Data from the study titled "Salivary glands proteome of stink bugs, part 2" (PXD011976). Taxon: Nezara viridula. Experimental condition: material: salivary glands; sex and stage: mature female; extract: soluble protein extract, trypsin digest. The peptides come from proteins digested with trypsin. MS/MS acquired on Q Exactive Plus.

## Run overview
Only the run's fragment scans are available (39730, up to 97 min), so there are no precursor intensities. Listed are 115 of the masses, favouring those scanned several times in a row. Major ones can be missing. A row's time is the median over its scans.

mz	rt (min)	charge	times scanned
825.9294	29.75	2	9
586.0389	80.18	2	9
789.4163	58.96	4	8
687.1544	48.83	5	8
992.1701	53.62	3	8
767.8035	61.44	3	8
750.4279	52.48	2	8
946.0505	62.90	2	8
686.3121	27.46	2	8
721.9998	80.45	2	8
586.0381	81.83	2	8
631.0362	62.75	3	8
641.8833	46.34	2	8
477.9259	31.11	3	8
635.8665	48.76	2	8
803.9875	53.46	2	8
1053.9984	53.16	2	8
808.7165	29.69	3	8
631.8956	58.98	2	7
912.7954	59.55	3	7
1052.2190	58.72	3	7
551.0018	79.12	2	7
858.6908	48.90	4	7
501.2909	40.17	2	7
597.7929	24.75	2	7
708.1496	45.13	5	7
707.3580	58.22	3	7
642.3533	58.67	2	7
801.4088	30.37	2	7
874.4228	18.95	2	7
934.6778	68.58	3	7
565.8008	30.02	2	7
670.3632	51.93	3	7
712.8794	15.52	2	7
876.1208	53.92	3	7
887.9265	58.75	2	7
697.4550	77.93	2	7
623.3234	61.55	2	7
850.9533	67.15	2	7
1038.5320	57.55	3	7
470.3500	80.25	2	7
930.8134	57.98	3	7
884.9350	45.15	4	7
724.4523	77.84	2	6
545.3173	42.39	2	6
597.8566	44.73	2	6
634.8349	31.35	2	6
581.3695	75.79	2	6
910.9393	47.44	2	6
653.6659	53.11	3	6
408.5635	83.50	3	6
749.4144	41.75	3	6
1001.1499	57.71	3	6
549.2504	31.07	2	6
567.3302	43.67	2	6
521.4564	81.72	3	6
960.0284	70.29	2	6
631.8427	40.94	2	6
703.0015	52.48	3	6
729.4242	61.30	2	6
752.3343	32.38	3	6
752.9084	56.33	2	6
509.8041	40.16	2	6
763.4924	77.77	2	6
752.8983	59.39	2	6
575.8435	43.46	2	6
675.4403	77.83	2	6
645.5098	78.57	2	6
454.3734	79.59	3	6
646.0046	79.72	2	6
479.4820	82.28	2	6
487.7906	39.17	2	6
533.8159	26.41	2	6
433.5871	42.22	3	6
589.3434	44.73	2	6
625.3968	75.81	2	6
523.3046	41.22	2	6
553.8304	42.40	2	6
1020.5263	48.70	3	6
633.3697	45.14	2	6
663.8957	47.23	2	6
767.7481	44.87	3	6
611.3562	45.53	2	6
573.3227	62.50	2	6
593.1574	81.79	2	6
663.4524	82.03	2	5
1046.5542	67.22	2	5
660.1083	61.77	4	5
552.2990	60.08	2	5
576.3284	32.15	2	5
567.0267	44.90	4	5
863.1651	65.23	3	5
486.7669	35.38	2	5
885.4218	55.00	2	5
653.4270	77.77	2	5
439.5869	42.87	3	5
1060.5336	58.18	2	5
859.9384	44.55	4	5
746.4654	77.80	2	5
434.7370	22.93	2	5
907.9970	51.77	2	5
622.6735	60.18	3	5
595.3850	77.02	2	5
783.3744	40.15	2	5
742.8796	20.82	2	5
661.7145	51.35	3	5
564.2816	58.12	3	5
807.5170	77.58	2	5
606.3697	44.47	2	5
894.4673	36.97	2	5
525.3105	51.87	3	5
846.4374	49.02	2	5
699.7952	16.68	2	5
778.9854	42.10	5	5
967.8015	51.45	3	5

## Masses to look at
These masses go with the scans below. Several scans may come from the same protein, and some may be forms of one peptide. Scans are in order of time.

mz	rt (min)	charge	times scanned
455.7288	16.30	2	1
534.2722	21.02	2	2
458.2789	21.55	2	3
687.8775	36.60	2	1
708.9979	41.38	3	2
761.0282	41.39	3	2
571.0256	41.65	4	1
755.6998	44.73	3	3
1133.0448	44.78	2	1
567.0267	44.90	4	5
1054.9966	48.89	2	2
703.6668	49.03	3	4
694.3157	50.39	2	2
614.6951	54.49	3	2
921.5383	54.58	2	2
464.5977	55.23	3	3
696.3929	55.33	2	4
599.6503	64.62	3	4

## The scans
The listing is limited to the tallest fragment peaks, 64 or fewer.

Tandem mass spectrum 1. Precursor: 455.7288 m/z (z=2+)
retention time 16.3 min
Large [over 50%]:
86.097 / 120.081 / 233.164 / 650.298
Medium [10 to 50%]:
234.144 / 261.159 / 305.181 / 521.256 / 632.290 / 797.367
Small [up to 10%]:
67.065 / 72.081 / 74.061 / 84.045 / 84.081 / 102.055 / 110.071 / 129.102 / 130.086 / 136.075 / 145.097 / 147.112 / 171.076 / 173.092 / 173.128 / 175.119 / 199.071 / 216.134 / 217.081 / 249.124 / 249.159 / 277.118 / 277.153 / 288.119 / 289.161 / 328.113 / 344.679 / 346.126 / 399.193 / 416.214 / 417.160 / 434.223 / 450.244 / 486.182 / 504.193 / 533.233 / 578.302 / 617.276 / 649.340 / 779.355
Fragment matches: {"y1": 147.112, "y2": 234.144, "y3": 305.181, "y4": 434.223, "y5": 521.256, "y6": 650.298, "y7": 797.367, "b2": 261.159, "y1-H2O": 129.102, "y1-NH3": 130.086, "y2-H2O": 216.134, "y4-H2O": 416.214, "y6-H2O": 632.290, "y7-H2O": 779.355, "a2": 233.164, "internal ES-H2O": 199.071, "internal ES": 217.081, "internal FE-CO": 249.124, "internal FE": 277.118, "internal SEA": 288.119, "internal ESE-H2O": 328.113, "internal ESE": 346.126, "internal ESEA": 417.160, "Imm-E-H2O": 84.045, "Imm-K-NH3": 84.081, "Imm-L/I": 86.097, "Imm-E": 102.055, "Imm-F": 120.081}
Matches: {"LFESEASK": "99%"}

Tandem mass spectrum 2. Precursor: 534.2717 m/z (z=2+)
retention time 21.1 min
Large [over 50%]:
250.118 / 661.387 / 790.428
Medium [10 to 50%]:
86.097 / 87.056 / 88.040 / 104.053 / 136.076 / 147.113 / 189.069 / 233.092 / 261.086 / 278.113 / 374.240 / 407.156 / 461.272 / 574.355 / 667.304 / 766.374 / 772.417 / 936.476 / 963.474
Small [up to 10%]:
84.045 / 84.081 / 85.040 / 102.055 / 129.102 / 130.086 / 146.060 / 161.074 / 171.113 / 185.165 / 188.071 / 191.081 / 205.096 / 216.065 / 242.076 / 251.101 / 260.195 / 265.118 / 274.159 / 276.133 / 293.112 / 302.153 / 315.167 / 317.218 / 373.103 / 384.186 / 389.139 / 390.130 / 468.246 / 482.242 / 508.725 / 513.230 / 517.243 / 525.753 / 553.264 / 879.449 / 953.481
Fragment matches: {"y1": 147.113, "y2": 260.195, "y3": 317.218, "y4": 374.240, "y5": 461.272, "y6": 574.355, "y7": 661.387, "y8": 790.428, "b2": 278.113, "b3": 407.156, "y1-H2O": 129.102, "y1-NH3": 130.086, "y8-H2O": 772.417, "y9-H2O^2": 468.246, "b2-NH3": 261.086, "b3-NH3": 390.130, "a1": 87.056, "a2": 250.118, "p-NH3^2": 525.753, "internal GI": 171.113, "internal YE-CO": 265.118, "internal YE": 293.112, "internal ISGG": 315.167, "Imm-E-H2O": 84.045, "Imm-K-NH3": 84.081, "Imm-L/I": 86.097, "Imm-E": 102.055, "Imm-Y": 136.076}
Matches: {"NYESISGGIK": "99%"}

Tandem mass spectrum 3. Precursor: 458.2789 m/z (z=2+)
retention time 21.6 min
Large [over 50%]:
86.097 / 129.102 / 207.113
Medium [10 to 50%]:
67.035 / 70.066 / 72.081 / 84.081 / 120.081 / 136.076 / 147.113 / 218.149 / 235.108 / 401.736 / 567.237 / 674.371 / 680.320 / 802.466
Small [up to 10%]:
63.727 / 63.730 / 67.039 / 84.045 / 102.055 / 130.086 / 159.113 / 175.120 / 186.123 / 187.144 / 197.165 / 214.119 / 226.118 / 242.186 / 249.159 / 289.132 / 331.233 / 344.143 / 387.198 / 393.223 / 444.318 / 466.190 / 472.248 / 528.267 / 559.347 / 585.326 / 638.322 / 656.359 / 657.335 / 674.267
Fragment matches: {"y1": 147.113, "y2": 218.149, "y3": 331.233, "y4": 444.318, "y5": 559.347, "y6": 674.371, "y7": 802.466, "y7^2": 401.736, "b2": 242.186, "b5": 585.326, "y1-H2O": 129.102, "y1-NH3": 130.086, "y6-H2O": 656.359, "y7-NH3^2": 393.223, "internal DDL": 344.143, "Imm-K-NH3": 84.081, "Imm-L/I": 86.097}
Matches: {"LKDDLLAK": "99%"}

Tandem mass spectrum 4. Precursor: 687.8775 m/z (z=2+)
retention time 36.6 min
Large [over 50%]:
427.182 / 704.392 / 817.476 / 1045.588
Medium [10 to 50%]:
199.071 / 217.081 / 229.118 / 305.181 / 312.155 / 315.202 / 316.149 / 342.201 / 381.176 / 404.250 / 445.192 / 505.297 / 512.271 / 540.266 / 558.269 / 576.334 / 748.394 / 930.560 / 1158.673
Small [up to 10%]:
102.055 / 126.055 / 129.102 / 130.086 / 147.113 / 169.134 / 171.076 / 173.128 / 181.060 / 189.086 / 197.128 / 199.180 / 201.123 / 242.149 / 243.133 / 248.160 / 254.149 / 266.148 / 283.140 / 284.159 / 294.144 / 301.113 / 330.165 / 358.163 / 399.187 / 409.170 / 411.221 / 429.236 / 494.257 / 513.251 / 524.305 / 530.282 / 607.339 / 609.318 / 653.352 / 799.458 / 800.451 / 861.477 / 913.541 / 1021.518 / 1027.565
Fragment matches: {"y1": 147.113, "y2": 248.160, "y3": 305.181, "y4": 404.250, "y5": 505.297, "y6": 576.334, "y7": 704.392, "y8": 817.476, "y9": 930.560, "y10": 1045.588, "y11": 1158.673, "b2": 217.081, "b3": 330.165, "b4": 445.192, "y1-H2O": 129.102, "y1-NH3": 130.086, "y8-NH3": 800.451, "y9-NH3": 913.541, "b2-H2O": 199.071, "b3-H2O": 312.155, "b4-H2O": 427.182, "b5-H2O": 540.266, "b6-H2O": 653.352, "a1": 102.055, "a2": 189.086, "internal SL-CO": 173.128, "internal SL": 201.123, "internal LN(+0.98)": 229.118, "internal IQ": 242.149, "internal SLN(+0.98)": 316.149, "internal LN(+0.98)L": 342.201, "internal SLN(+0.98)L": 429.236}
Matches: {"ESLN(+0.98)LIQATVGTK": "99%"}

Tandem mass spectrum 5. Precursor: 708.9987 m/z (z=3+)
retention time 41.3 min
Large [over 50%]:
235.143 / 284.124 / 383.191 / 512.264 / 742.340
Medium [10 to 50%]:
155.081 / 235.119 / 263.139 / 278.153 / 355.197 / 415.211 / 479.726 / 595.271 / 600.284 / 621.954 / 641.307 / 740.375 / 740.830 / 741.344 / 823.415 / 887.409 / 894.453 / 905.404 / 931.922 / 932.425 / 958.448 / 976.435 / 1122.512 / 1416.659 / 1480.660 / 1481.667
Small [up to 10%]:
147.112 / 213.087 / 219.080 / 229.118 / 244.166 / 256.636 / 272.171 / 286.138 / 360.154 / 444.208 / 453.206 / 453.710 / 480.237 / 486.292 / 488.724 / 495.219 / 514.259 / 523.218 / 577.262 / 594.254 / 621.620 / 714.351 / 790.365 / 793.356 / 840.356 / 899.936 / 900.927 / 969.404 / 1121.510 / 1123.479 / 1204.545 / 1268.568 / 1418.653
Fragment matches: {"y1": 147.112, "y2": 278.153, "y3": 415.211, "y4": 512.264, "y4^2": 256.636, "y5": 641.307, "y6": 740.375, "y7": 887.409, "y7^2": 444.208, "y8": 958.448, "y8^2": 479.726, "y9": 1121.510, "y10": 1268.568, "y12": 1480.660, "y12^2": 740.830, "y13^2": 790.365, "y16^2": 931.922, "y16^3": 621.620, "b2": 263.139, "y7-CH4SO": 823.415, "y8-CH4SO": 894.453, "y12-CH4SO": 1416.659, "a2": 235.143, "internal PG": 155.081, "internal PD": 213.087, "internal AM(+15.99)": 219.080, "internal EV": 229.118, "internal PH": 235.119, "internal PGE": 284.124, "internal GEV": 286.138, "internal PDF": 360.154, "internal VPGE": 383.191, "internal PDFY": 523.218, "internal PDFYA": 594.254, "internal PGEVPD": 595.271, "y16^3+i": 621.954, "y16^2+i": 932.425, "y9+i": 1122.512, "y12+i": 1481.667}
Matches: {"YVPGEVPDFYAM(+15.99)VEPHMK": "99%"}

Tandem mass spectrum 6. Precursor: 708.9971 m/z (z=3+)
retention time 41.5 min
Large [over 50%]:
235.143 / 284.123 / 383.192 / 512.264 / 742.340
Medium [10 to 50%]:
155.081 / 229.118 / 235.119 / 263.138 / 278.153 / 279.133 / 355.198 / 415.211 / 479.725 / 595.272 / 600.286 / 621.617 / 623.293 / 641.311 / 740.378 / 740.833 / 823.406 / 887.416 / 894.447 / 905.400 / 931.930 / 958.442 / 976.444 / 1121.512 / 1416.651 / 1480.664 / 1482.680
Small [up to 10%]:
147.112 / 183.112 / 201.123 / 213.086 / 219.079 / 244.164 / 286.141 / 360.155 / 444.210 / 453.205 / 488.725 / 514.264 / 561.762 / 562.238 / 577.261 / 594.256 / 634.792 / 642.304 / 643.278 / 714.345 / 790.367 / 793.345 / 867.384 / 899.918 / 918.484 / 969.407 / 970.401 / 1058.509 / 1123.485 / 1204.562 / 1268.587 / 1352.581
The same precursor as scan 5 and at about the same time. Recurring here: scan 5's y8^2, y9, y10, y12, y12^2, y13^2, y16^2 and y16^3.
Fragment matches: {"y1": 147.112, "y2": 278.153, "y3": 415.211, "y4": 512.264, "y5": 641.311, "y6": 740.378, "y7": 887.416, "y7^2": 444.210, "y8": 958.442, "y8^2": 479.725, "y9": 1121.512, "y10": 1268.587, "y10^2": 634.792, "y12": 1480.664, "y12^2": 740.833, "y13^2": 790.367, "y16^2": 931.930, "y16^3": 621.617, "b2": 263.138, "y5-H2O": 623.293, "y8-CH4SO": 894.447, "a2": 235.143, "internal PG": 155.081, "internal EV-CO": 201.123, "internal PD": 213.086, "internal AM(+15.99)": 219.079, "internal EV": 229.118, "internal PH": 235.119, "internal PGE": 284.123, "internal GEV": 286.141, "internal PDF": 360.155, "internal VPGE": 383.192, "internal PDFYA": 594.256, "internal PGEVPD": 595.272}
Matches: {"YVPGEVPDFYAM(+15.99)VEPHMK": "99%"}

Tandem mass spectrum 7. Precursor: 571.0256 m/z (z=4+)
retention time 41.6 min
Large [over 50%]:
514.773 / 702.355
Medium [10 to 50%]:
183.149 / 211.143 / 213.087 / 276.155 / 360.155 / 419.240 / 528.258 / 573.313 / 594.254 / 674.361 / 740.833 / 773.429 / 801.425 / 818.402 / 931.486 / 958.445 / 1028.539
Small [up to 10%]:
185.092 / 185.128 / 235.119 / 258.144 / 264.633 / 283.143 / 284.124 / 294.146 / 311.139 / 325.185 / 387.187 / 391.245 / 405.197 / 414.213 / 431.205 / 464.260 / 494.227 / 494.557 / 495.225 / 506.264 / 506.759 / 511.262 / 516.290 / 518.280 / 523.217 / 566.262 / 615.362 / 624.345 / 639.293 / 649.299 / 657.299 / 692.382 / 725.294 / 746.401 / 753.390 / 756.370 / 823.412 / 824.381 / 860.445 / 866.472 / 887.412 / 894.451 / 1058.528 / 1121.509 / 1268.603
Against scan 5, the neutral mass is about 156.10 Da heavier. The peaks in common include scan 5's y7, y8, y9 and y12^2. Moved by the same mass: scan 5's b2 to 419.240 (b3 here).
Fragment matches: {"y2": 294.146, "y3": 431.205, "y4": 528.258, "y4^2": 264.633, "y5": 657.299, "y6": 756.370, "y7": 887.412, "y8": 958.445, "y9": 1121.509, "y12^2": 740.833, "y12^3": 494.227, "b3": 419.240, "b4": 516.290, "b5": 573.313, "b6": 702.355, "b7": 801.425, "y4-CH4SO": 464.260, "y5-H2O": 639.293, "y7-CH4SO": 823.412, "y8-CH4SO": 894.451, "a3": 391.245, "a6": 674.361, "a7": 773.429, "internal PGE": 284.124, "internal PDF": 360.155, "internal PDFY": 523.217, "internal PDFYA": 594.254, "internal PDFYAM": 725.294, "y12^3+i": 494.557}
Matches: {"RYVPGEVPDFYAMVEPHM(+15.99)K": "98%"}

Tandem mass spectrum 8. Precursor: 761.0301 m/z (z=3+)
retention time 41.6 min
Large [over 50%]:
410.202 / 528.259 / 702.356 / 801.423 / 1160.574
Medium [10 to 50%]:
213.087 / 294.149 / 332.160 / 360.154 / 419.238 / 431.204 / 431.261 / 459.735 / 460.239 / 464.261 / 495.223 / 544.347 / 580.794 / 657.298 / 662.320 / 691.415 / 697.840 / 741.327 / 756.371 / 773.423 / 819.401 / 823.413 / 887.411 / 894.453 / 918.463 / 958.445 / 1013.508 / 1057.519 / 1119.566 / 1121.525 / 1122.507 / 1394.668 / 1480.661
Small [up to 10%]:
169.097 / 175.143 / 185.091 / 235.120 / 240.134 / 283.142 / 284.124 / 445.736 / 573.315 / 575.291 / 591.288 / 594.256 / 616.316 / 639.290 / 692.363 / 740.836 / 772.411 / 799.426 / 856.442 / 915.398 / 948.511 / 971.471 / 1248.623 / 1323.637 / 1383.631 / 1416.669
Same neutral mass as scan 7, at another charge and at about the same time. Recurring here: that scan's y3, y4, y5, y6, y7, y8, y9 and y12^2.
Fragment matches: {"y2": 294.149, "y3": 431.204, "y4": 528.259, "y5": 657.298, "y6": 756.371, "y7": 887.411, "y8": 958.445, "y9": 1121.525, "y11": 1383.631, "y12": 1480.661, "y12^2": 740.836, "b3": 419.238, "b5": 573.315, "b6": 702.356, "b7": 801.423, "b9": 1013.508, "b10": 1160.574, "b10^2": 580.794, "b11": 1323.637, "b11^2": 662.320, "b12": 1394.668, "b12^2": 697.840, "y4-CH4SO": 464.261, "y5-H2O": 639.290, "y7-CH4SO": 823.413, "y8-CH4SO": 894.453, "y9-CH4SO": 1057.519, "y12-CH4SO": 1416.669, "internal PD-CO": 185.091, "internal PD": 213.087, "internal PH": 235.120, "internal PGE": 284.124, "internal PDF": 360.154, "internal PDFYA": 594.256}
Matches: {"RYVPGEVPDFYAMVEPHM(+15.99)K": "99%"}

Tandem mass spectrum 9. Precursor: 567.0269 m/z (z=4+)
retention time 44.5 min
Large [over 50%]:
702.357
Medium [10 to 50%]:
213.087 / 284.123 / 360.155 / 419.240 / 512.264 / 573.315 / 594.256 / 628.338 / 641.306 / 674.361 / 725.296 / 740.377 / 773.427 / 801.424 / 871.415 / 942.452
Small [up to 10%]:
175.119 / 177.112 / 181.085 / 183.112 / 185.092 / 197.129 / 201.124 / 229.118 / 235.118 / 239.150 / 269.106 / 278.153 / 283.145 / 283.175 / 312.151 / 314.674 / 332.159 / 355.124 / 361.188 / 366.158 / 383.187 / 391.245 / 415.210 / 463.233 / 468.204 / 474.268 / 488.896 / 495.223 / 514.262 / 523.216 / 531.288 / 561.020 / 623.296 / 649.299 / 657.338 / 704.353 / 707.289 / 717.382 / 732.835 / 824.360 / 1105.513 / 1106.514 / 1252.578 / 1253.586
Against scan 8, this peptide measures about 15.99 Da lighter. Shared peaks include that scan's b3, b5, b6 and b7. Moved by the same mass: scan 8's y2 to 278.153, y3 to 415.210, y4 to 512.264, y5 to 641.306, y6 to 740.377.
Fragment matches: {"y2": 278.153, "y3": 415.210, "y4": 512.264, "y5": 641.306, "y6": 740.377, "y7": 871.415, "y8": 942.452, "y9": 1105.513, "y10": 1252.578, "y12^2": 732.835, "y12^3": 488.896, "b3": 419.240, "b5": 573.315, "b6": 702.357, "b7": 801.424, "y5-H2O": 623.296, "y5-H2O^2": 312.151, "a3": 391.245, "a6": 674.361, "a7": 773.427, "internal PD-CO": 185.092, "internal VP": 197.129, "internal EV-CO": 201.124, "internal PD": 213.087, "internal EV": 229.118, "internal PH": 235.118, "internal HM": 269.106, "internal PGE": 284.123, "internal PDF": 360.155, "internal PHM": 366.158, "internal PDFY": 523.216, "internal PDFYA": 594.256, "internal PDFYAM": 725.296, "y9+i": 1106.514, "y10+i": 1253.586}
Matches: {"RYVPGEVPDFYAMVEPHMK": "99%"}

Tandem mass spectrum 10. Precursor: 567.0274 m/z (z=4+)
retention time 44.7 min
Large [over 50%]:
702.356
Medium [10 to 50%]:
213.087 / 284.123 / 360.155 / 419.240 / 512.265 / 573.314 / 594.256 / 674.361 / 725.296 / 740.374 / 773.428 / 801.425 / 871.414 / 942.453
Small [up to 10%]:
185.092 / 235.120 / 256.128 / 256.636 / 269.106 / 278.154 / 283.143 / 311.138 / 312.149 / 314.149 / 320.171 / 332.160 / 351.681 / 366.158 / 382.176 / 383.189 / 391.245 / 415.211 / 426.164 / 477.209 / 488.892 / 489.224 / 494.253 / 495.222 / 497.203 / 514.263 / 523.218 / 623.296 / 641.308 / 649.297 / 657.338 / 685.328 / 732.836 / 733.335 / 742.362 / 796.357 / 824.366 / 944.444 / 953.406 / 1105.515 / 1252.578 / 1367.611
The same precursor as scan 9 and at about the same time. The peaks in common include that scan's y5, y6, y7, y8, y9, y10, y12^2 and y12^3.
Fragment matches: {"y2": 278.154, "y3": 415.211, "y4": 512.265, "y4^2": 256.636, "y5": 641.308, "y6": 740.374, "y7": 871.414, "y8": 942.453, "y9": 1105.515, "y10": 1252.578, "y11": 1367.611, "y12^2": 732.836, "y12^3": 488.892, "b2": 320.171, "b3": 419.240, "b5": 573.314, "b6": 702.356, "b6^2": 351.681, "b7": 801.425, "y4-H2O": 494.253, "y5-H2O": 623.296, "y5-H2O^2": 312.149, "b6-NH3": 685.328, "a3": 391.245, "a6": 674.361, "a7": 773.428, "internal PD-CO": 185.092, "internal PD": 213.087, "internal PH": 235.120, "internal HM": 269.106, "internal FY-CO": 283.143, "internal PGE": 284.123, "internal FY": 311.138, "internal PDF": 360.155, "internal PHM": 366.158, "internal FYA": 382.176, "internal DFY": 426.164, "internal DFYA": 497.203, "internal PDFY": 523.218, "internal PDFYA": 594.256, "internal PDFYAM": 725.296, "y12^3+i": 489.224, "y12^2+i": 733.335}
Matches: {"RYVPGEVPDFYAMVEPHMK": "99%"}

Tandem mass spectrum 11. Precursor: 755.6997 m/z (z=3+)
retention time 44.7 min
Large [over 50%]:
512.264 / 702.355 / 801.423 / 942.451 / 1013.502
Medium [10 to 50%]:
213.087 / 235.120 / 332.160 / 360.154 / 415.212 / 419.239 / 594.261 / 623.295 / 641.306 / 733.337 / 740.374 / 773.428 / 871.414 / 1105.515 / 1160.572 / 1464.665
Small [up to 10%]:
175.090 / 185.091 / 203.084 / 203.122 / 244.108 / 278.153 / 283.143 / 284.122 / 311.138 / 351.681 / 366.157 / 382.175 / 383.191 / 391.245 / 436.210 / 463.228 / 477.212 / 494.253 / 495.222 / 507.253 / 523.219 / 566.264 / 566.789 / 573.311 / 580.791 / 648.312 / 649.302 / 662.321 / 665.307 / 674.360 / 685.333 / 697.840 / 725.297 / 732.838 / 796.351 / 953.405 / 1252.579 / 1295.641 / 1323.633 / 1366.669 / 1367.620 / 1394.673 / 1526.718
Same neutral mass as scan 9, in a different charge state and at about the same time. Recurring here: that scan's y4, y5, y6, y7, y8, y9, y10 and y12^2.
Fragment matches: {"y2": 278.153, "y3": 415.212, "y4": 512.264, "y5": 641.306, "y6": 740.374, "y7": 871.414, "y7^2": 436.210, "y8": 942.451, "y9": 1105.515, "y10": 1252.579, "y11": 1367.620, "y12": 1464.665, "y12^2": 732.838, "b3": 419.239, "b5": 573.311, "b6": 702.355, "b6^2": 351.681, "b7": 801.423, "b9": 1013.502, "b9^2": 507.253, "b10": 1160.572, "b10^2": 580.791, "b11": 1323.633, "b11^2": 662.321, "b12": 1394.673, "b12^2": 697.840, "y4-H2O": 494.253, "y5-H2O": 623.295, "b6-NH3": 685.333, "a3": 391.245, "a6": 674.360, "a7": 773.428, "a11": 1295.641, "a12": 1366.669, "internal AM-CO": 175.090, "internal PD-CO": 185.091, "internal AM": 203.084, "internal PD": 213.087, "internal PH": 235.120, "internal FY-CO": 283.143, "internal PGE": 284.122, "internal FY": 311.138, "internal PDF": 360.154, "internal PHM": 366.157, "internal FYA": 382.175, "internal VPGE": 383.191, "internal VEPH": 463.228, "internal PDFY": 523.219, "internal PDFYAM": 725.297, "y12^2+i": 733.337}
Matches: {"RYVPGEVPDFYAMVEPHMK": "99%"}

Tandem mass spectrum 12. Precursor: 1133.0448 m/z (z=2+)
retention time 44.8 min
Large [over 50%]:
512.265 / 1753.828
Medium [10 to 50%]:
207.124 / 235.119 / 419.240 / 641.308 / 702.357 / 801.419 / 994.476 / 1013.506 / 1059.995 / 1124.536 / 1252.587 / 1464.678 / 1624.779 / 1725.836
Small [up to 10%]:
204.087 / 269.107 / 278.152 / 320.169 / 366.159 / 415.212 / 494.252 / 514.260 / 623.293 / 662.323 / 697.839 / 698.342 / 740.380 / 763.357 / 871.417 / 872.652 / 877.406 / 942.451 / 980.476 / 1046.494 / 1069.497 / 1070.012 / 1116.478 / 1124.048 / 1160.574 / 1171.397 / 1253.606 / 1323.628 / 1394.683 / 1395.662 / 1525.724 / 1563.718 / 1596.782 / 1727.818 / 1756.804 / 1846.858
The same neutral mass as scan 11, in a different charge state and at about the same time. Recurring here: scan 11's y3, y4, y5, y6, y7, y8, y10 and y12.
Fragment matches: {"y2": 278.152, "y3": 415.212, "y4": 512.265, "y5": 641.308, "y6": 740.380, "y7": 871.417, "y8": 942.451, "y10": 1252.587, "y12": 1464.678, "y13": 1563.718, "y16": 1846.858, "b2": 320.169, "b3": 419.240, "b6": 702.357, "b7": 801.419, "b9": 1013.506, "b10": 1160.574, "b11": 1323.628, "b11^2": 662.323, "b12": 1394.683, "b12^2": 697.839, "b13": 1525.724, "b13^2": 763.357, "b14": 1624.779, "b15": 1753.828, "b15^2": 877.406, "b17^2": 994.476, "b18^2": 1059.995, "y4-H2O": 494.252, "y5-H2O": 623.293, "y18-NH3^2": 1046.494, "a14": 1596.782, "a15": 1725.836, "p-H2O^2": 1124.048, "p-NH3^2": 1124.536, "internal PH-CO": 207.124, "internal PH": 235.119, "internal HM": 269.107, "internal PHM": 366.159, "b12^2+i": 698.342}
Matches: {"RYVPGEVPDFYAMVEPHMK": "99%"}

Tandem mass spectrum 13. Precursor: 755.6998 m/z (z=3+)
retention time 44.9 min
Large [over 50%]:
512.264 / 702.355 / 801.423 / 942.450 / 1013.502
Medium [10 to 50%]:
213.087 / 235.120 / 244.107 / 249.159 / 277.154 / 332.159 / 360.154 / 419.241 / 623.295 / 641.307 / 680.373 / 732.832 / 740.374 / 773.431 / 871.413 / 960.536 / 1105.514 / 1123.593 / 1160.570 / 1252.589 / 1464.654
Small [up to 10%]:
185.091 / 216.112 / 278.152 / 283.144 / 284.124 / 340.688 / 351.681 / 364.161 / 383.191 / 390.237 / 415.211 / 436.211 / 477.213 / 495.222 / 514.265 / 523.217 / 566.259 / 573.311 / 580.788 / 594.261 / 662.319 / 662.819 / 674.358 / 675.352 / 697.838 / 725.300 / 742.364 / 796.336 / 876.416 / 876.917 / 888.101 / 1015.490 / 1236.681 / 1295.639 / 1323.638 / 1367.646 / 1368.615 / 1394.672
Same precursor as scan 11 and at about the same time. The peaks in common include that scan's y6, y7, y7^2, y8, y9, y10, y12 and y12^2.
Fragment matches: {"y2": 278.152, "y3": 415.211, "y4": 512.264, "y5": 641.307, "y6": 740.374, "y7": 871.413, "y7^2": 436.211, "y8": 942.450, "y9": 1105.514, "y10": 1252.589, "y12": 1464.654, "y12^2": 732.832, "b3": 419.241, "b5": 573.311, "b6": 702.355, "b6^2": 351.681, "b7": 801.423, "b9": 1013.502, "b10": 1160.570, "b10^2": 580.788, "b11": 1323.638, "b11^2": 662.319, "b12": 1394.672, "b12^2": 697.838, "y5-H2O": 623.295, "a6": 674.358, "a7": 773.431, "a11": 1295.639, "internal PD-CO": 185.091, "internal PD": 213.087, "internal PH": 235.120, "internal PGE": 284.124, "internal PDF": 360.154, "internal EPH": 364.161, "internal VPGE": 383.191, "internal PDFY": 523.217, "b11^2+i": 662.819}
Matches: {"RYVPGEVPDFYAMVEPHMK": "99%"}

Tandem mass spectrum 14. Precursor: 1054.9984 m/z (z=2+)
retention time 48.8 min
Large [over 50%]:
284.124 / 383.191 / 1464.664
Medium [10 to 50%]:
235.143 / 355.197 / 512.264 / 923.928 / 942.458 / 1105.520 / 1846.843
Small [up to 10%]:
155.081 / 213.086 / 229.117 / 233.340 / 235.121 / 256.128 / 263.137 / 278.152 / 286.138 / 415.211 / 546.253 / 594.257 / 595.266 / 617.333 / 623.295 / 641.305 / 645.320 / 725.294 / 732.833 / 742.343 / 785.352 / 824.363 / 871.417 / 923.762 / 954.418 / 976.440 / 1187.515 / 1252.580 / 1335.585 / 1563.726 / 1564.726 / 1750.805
Compared with scan 6, this peptide measures about 15.99 Da lighter. Shared peaks include scan 6's b2, y2, y3, y4 and y5. Shifted by that mass: scan 6's y7 to 871.417, y8 to 942.458, y9 to 1105.520, y10 to 1252.580, y12 to 1464.664.
Fragment matches: {"y2": 278.152, "y3": 415.211, "y4": 512.264, "y5": 641.305, "y7": 871.417, "y8": 942.458, "y9": 1105.520, "y10": 1252.580, "y12": 1464.664, "y12^2": 732.833, "y13": 1563.726, "y16": 1846.843, "y16^2": 923.928, "b2": 263.137, "b5": 546.253, "b6": 645.320, "y5-H2O": 623.295, "a2": 235.143, "internal PG": 155.081, "internal PD": 213.086, "internal EV": 229.117, "internal PH": 235.121, "internal PGE": 284.124, "internal GEV": 286.138, "internal VPGE": 383.191, "internal PDFYA": 594.257, "internal PGEVPD": 595.266, "internal PDFYAM": 725.294, "y13+i": 1564.726}
Matches: {"YVPGEVPDFYAMVEPHMK": "99%"}

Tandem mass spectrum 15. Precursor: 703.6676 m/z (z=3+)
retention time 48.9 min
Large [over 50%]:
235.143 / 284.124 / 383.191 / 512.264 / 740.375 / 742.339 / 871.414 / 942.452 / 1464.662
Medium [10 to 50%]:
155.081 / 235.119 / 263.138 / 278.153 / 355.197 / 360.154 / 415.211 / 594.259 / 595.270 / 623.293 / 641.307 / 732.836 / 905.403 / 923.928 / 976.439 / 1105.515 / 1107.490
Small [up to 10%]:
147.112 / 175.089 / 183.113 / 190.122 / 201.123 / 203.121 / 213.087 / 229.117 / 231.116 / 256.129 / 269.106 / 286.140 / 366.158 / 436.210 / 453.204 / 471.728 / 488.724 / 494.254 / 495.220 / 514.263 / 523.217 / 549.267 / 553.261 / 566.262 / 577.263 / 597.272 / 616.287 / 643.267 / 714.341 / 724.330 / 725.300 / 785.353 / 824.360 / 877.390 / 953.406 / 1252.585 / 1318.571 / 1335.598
Same neutral mass as scan 14, in a different charge state and at about the same time. Shared peaks include that scan's y5, y7, y8, y9, y10, y12, y12^2 and y16^2.
Fragment matches: {"y1": 147.112, "y2": 278.153, "y3": 415.211, "y4": 512.264, "y5": 641.307, "y6": 740.375, "y7": 871.414, "y7^2": 436.210, "y8": 942.452, "y8^2": 471.728, "y9": 1105.515, "y9^2": 553.261, "y10": 1252.585, "y12": 1464.662, "y12^2": 732.836, "y16^2": 923.928, "y16^3": 616.287, "b2": 263.138, "y4-H2O": 494.254, "y5-H2O": 623.293, "a2": 235.143, "internal PG": 155.081, "internal EV-CO": 201.123, "internal MV-CO": 203.121, "internal PD": 213.087, "internal EV": 229.117, "internal MV": 231.116, "internal PH": 235.119, "internal HM": 269.106, "internal PGE": 284.124, "internal GEV": 286.140, "internal PDF": 360.154, "internal PHM": 366.158, "internal VPGE": 383.191, "internal PDFY": 523.217, "internal PDFYA": 594.259, "internal PGEVPD": 595.270, "internal PDFYAM": 725.300}
Matches: {"YVPGEVPDFYAMVEPHMK": "99%"}

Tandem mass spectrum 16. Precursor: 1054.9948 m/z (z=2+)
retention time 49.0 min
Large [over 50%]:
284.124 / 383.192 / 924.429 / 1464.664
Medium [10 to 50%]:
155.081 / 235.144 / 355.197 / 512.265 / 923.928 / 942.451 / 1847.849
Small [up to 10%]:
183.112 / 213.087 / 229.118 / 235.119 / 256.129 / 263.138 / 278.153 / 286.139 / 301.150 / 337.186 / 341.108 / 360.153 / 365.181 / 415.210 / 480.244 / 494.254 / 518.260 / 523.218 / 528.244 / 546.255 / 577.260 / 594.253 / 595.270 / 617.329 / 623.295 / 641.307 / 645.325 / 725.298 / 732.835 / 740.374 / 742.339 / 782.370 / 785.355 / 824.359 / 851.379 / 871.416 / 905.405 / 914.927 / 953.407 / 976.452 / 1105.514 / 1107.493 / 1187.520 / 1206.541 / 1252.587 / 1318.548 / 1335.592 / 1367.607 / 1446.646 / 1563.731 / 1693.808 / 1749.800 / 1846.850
The same neutral mass as scan 15, in a different charge state and at about the same time. Recurring here: that scan's y6, y7, y8, y9, y10, y12, y12^2 and y16^2.
Fragment matches: {"y2": 278.153, "y3": 415.210, "y4": 512.265, "y5": 641.307, "y6": 740.374, "y7": 871.416, "y8": 942.451, "y9": 1105.514, "y10": 1252.587, "y11": 1367.607, "y12": 1464.664, "y12^2": 732.835, "y13": 1563.731, "y13^2": 782.370, "y15": 1749.800, "y16": 1846.850, "y16^2": 923.928, "b2": 263.138, "b5": 546.255, "b6": 645.325, "y4-H2O": 494.254, "y5-H2O": 623.295, "y12-H2O": 1446.646, "y16-H2O^2": 914.927, "b5-H2O": 528.244, "a2": 235.144, "a5": 518.260, "a6": 617.329, "internal PG": 155.081, "internal PD": 213.087, "internal EV": 229.118, "internal PH": 235.119, "internal PGE": 284.124, "internal GEV": 286.139, "internal PDF": 360.153, "internal VPGE": 383.192, "internal PGEVP": 480.244, "internal PDFY": 523.218, "internal PDFYA": 594.253, "internal PGEVPD": 595.270, "internal PDFYAM": 725.298, "y16^2+i": 924.429, "y16+i": 1847.849}
Matches: {"YVPGEVPDFYAMVEPHMK": "99%"}

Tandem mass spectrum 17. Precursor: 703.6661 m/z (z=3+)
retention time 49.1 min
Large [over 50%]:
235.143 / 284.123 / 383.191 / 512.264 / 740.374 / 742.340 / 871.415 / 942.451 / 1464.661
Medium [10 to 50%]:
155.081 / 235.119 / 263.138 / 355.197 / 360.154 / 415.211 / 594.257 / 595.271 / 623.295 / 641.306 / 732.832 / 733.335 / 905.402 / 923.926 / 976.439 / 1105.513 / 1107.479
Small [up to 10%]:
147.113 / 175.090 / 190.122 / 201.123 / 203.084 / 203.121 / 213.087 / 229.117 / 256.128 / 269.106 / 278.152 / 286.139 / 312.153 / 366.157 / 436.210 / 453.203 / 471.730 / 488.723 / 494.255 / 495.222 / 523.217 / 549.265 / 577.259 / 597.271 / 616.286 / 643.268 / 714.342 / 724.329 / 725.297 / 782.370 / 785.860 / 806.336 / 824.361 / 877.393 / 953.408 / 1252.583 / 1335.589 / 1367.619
Same neutral mass as scan 16, at another charge and at about the same time. Shared peaks include that scan's y8, y9, y10, y11, y12, y12^2, y13^2 and y16^2.
Fragment matches: {"y1": 147.113, "y2": 278.152, "y3": 415.211, "y4": 512.264, "y5": 641.306, "y6": 740.374, "y7": 871.415, "y7^2": 436.210, "y8": 942.451, "y8^2": 471.730, "y9": 1105.513, "y10": 1252.583, "y11": 1367.619, "y12": 1464.661, "y12^2": 732.832, "y13^2": 782.370, "y16^2": 923.926, "y16^3": 616.286, "b2": 263.138, "y4-H2O": 494.255, "y5-H2O": 623.295, "y5-H2O^2": 312.153, "a2": 235.143, "internal PG": 155.081, "internal AM-CO": 175.090, "internal EV-CO": 201.123, "internal AM": 203.084, "internal PD": 213.087, "internal EV": 229.117, "internal PH": 235.119, "internal HM": 269.106, "internal PGE": 284.123, "internal GEV": 286.139, "internal PDF": 360.154, "internal PHM": 366.157, "internal VPGE": 383.191, "internal PDFY": 523.217, "internal PDFYA": 594.257, "internal PGEVPD": 595.271, "internal PDFYAM": 725.297, "y12^2+i": 733.335}
Matches: {"YVPGEVPDFYAMVEPHMK": "99%"}

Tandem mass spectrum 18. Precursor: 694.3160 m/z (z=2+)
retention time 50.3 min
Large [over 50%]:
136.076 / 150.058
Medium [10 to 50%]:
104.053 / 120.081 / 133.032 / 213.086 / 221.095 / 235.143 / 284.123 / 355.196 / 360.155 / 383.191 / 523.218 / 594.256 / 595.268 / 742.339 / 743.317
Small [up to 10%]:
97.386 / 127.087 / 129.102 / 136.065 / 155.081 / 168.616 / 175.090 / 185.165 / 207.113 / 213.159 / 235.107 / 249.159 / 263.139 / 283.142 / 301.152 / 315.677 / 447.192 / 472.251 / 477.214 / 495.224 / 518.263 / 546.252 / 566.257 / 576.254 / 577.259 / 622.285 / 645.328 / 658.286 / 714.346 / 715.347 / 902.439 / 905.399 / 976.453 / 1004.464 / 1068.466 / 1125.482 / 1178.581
Compared with scan 16, this peptide measures about 721.36 Da lighter. Recurring here: that scan's b2, b5 and b6. Moved by the same mass: that scan's y7 to 150.058 (y1 here), y8 to 221.095 (y2 here), y12 to 743.317 (y6 here), y16 to 1125.482 (y10 here).
Fragment matches: {"y1": 150.058, "y2": 221.095, "y6": 743.317, "y10": 1125.482, "b2": 263.139, "b5": 546.252, "b6": 645.328, "b9": 1004.464, "a2": 235.143, "a5": 518.263, "internal PG-CO": 127.087, "internal PG": 155.081, "internal YA-CO": 207.113, "internal PD": 213.086, "internal YA": 235.107, "internal PGE": 284.123, "internal PDF": 360.155, "internal VPGE": 383.191, "internal PDFY": 523.218, "internal PDFYA": 594.256, "internal PGEVPD": 595.268, "Imm-M": 104.053, "Imm-F": 120.081, "Imm-Y": 136.076}
Matches: {"YVPGEVPDFYAM": "99%"}

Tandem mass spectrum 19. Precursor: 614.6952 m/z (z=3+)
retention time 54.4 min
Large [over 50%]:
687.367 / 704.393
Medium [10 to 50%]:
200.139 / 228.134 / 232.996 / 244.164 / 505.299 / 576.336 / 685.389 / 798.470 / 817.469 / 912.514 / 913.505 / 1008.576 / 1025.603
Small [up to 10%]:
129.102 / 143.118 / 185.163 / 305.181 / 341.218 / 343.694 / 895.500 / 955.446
Against scan 4, the neutral mass is about 467.32 Da heavier. Shared peaks include scan 4's y3, y5, y6, y7 and y8. Moved by the same mass: scan 4's b4 to 912.514 (b8 here).
Fragment matches: {"y3": 305.181, "y5": 505.299, "y6": 576.336, "y7": 704.393, "y8": 817.469, "b2": 228.134, "b3": 341.218, "b6": 685.389, "b7": 798.470, "b8": 912.514, "b9": 1025.603, "y1-H2O": 129.102, "y7-NH3": 687.367, "y7-H2O^2": 343.694, "b9-NH3": 1008.576, "a2": 200.139}
Matches: {"NLIKESLNLIQATVGTK": "99%"}

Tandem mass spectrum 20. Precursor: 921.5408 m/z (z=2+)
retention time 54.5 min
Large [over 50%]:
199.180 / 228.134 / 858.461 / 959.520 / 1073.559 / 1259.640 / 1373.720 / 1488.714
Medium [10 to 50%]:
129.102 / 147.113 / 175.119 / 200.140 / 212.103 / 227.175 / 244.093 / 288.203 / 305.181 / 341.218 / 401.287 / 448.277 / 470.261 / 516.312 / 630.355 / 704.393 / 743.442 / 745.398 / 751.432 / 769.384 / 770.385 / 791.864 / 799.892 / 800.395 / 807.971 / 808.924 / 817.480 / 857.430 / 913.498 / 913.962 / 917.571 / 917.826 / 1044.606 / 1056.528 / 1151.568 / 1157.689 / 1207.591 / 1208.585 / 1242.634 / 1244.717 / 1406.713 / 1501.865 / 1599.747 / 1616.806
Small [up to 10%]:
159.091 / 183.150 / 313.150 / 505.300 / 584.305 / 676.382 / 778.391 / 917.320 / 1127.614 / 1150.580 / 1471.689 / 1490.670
The same neutral mass as scan 19, in a different charge state and at about the same time. Recurring here: that scan's b2, b3, y3, y5, y7 and y8.
Fragment matches: {"y1": 147.113, "y3": 305.181, "y5": 505.300, "y7": 704.393, "y8": 817.480, "y10": 1044.606, "y11": 1157.689, "y12": 1244.717, "y14": 1501.865, "y14^2": 751.432, "y15^2": 807.971, "b2": 228.134, "b3": 341.218, "y1-H2O": 129.102, "a2": 200.140}
Matches: {"NLIKESLNLIQATVGTK": "98%"}

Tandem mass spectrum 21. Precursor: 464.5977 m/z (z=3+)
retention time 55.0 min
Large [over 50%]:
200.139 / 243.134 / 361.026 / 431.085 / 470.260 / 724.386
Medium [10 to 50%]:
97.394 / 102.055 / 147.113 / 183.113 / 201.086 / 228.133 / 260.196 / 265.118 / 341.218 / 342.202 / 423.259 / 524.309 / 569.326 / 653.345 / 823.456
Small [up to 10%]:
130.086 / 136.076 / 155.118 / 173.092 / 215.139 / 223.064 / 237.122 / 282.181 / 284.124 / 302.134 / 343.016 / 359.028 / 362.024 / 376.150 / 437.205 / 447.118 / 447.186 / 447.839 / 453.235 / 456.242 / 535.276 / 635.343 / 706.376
Fragment matches: {"y1": 147.113, "y2": 260.196, "y3": 423.259, "y4": 524.309, "y5": 653.345, "y6": 724.386, "y7": 823.456, "b2": 228.133, "b3": 341.218, "b4": 470.260, "b5": 569.326, "y1-NH3": 130.086, "y5-H2O": 635.343, "y6-H2O": 706.376, "b4-NH3": 453.235, "a2": 200.139, "internal AE-CO": 173.092, "internal AE": 201.086, "internal LE-CO": 215.139, "internal TY-CO": 237.122, "internal LE": 243.134, "internal TY": 265.118, "internal AET-H2O": 284.124, "internal AET": 302.134, "internal LEV": 342.202, "Imm-E": 102.055, "Imm-Y": 136.076}
Matches: {"NILEVVAETYIK": "99%"}

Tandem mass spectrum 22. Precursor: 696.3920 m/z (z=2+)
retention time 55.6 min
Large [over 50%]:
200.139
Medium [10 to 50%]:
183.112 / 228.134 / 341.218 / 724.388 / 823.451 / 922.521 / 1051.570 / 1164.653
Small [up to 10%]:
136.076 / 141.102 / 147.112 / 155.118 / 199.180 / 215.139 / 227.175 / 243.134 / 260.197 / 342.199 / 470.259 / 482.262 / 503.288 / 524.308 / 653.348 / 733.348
Same neutral mass as scan 21, in a different charge state. The peaks in common include that scan's b3, b4, y1, y2, y4, y5, y6 and y7.
Fragment matches: {"y1": 147.112, "y2": 260.197, "y4": 524.308, "y5": 653.348, "y6": 724.388, "y7": 823.451, "y8": 922.521, "y9": 1051.570, "y10": 1164.653, "b2": 228.134, "b3": 341.218, "b4": 470.259, "a2": 200.139, "internal IL-CO": 199.180, "internal LE-CO": 215.139, "internal IL": 227.175, "internal LE": 243.134, "internal LEV": 342.199, "Imm-Y": 136.076}
Matches: {"NILEVVAETYIK": "99%"}

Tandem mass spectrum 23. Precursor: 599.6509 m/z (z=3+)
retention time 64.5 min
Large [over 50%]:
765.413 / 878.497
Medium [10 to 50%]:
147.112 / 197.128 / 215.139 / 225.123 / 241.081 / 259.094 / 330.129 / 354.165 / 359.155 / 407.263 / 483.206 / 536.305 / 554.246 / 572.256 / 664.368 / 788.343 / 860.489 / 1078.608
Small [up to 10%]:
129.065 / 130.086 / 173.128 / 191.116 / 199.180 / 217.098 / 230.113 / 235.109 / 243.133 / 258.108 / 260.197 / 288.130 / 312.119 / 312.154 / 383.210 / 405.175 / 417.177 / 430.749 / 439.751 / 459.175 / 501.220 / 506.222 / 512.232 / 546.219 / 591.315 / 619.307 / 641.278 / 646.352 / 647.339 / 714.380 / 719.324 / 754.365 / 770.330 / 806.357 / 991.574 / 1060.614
Fragment matches: {"y1": 147.112, "y2": 260.197, "y3": 407.263, "y4": 536.305, "y5": 664.368, "y6": 765.413, "y6^2": 383.210, "y7": 878.497, "y7^2": 439.751, "y8": 991.574, "y9": 1078.608, "b2": 243.133, "b4": 501.220, "b5": 572.256, "b6": 719.324, "b7": 806.357, "y1-NH3": 130.086, "y5-H2O": 646.352, "y5-NH3": 647.339, "y7-H2O": 860.489, "y7-H2O^2": 430.749, "b2-H2O": 225.123, "b3-H2O": 354.165, "b4-H2O": 483.206, "b5-H2O": 554.246, "b7-H2O": 788.343, "a2": 215.139, "internal FS-H2O": 217.098, "internal TQ": 230.113, "internal FS": 235.109, "internal EE-H2O": 241.081, "internal QE": 258.108, "internal EE": 259.094, "internal EEA-H2O": 312.119, "internal EEA": 330.129, "internal TQE": 359.155, "internal QEF": 405.175, "internal TQEF": 506.222}
Matches: {"EIEEAFSILTQEFLK": "99%"}

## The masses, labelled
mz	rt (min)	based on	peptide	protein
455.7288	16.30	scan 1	LFESEASK	a variant or close relative of Neuropeptide (A0A9P0HVU8)
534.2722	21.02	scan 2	NYESISGGIK	a variant or close relative of Neuropeptide (A0A9P0HVU8)
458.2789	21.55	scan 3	LKDDLLAK	a variant or close relative of Neuropeptide (A0A9P0HVU8)
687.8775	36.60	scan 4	ESLN(+0.98)LIQATVGTK	a variant or close relative of Neuropeptide (A0A9P0HVU8)
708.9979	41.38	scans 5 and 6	YVPGEVPDFYAM(+15.99)VEPHMK	Neuropeptide (A0A9P0HVU8)
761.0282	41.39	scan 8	RYVPGEVPDFYAMVEPHM(+15.99)K	Neuropeptide (A0A9P0HVU8)
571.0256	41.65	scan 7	RYVPGEVPDFYAMVEPHM(+15.99)K	Neuropeptide (A0A9P0HVU8)
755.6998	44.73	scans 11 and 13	RYVPGEVPDFYAMVEPHMK	Neuropeptide (A0A9P0HVU8)
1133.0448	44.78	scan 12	RYVPGEVPDFYAMVEPHMK	Neuropeptide (A0A9P0HVU8)
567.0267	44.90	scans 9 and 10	RYVPGEVPDFYAMVEPHMK	Neuropeptide (A0A9P0HVU8)
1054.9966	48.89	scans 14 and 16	YVPGEVPDFYAMVEPHMK	Neuropeptide (A0A9P0HVU8)
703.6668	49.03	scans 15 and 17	YVPGEVPDFYAMVEPHMK	Neuropeptide (A0A9P0HVU8)
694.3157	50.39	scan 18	YVPGEVPDFYAM	Neuropeptide (A0A9P0HVU8)
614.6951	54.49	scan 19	NLIKESLNLIQATVGTK	a variant or close relative of Neuropeptide (A0A9P0HVU8)
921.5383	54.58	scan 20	NLIKESLNLIQATVGTK	a variant or close relative of Neuropeptide (A0A9P0HVU8)
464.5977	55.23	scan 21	NILEVVAETYIK	a variant or close relative of Neuropeptide (A0A9P0HVU8)
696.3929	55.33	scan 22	NILEVVAETYIK	a variant or close relative of Neuropeptide (A0A9P0HVU8)
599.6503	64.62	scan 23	EIEEAFSILTQEFLK	a variant or close relative of Neuropeptide (A0A9P0HVU8)

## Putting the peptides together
- Scans 1, 2, 3, 4, 5, 6, 7, 8, 9, 10, 11, 12, 13, 14, 15, 16, 17, 18, 19, 20, 21, 22 and 23: 10 peptides of Neuropeptide (NEZAVI_LOCUS15863, A0A9P0HVU8) or of its close relatives.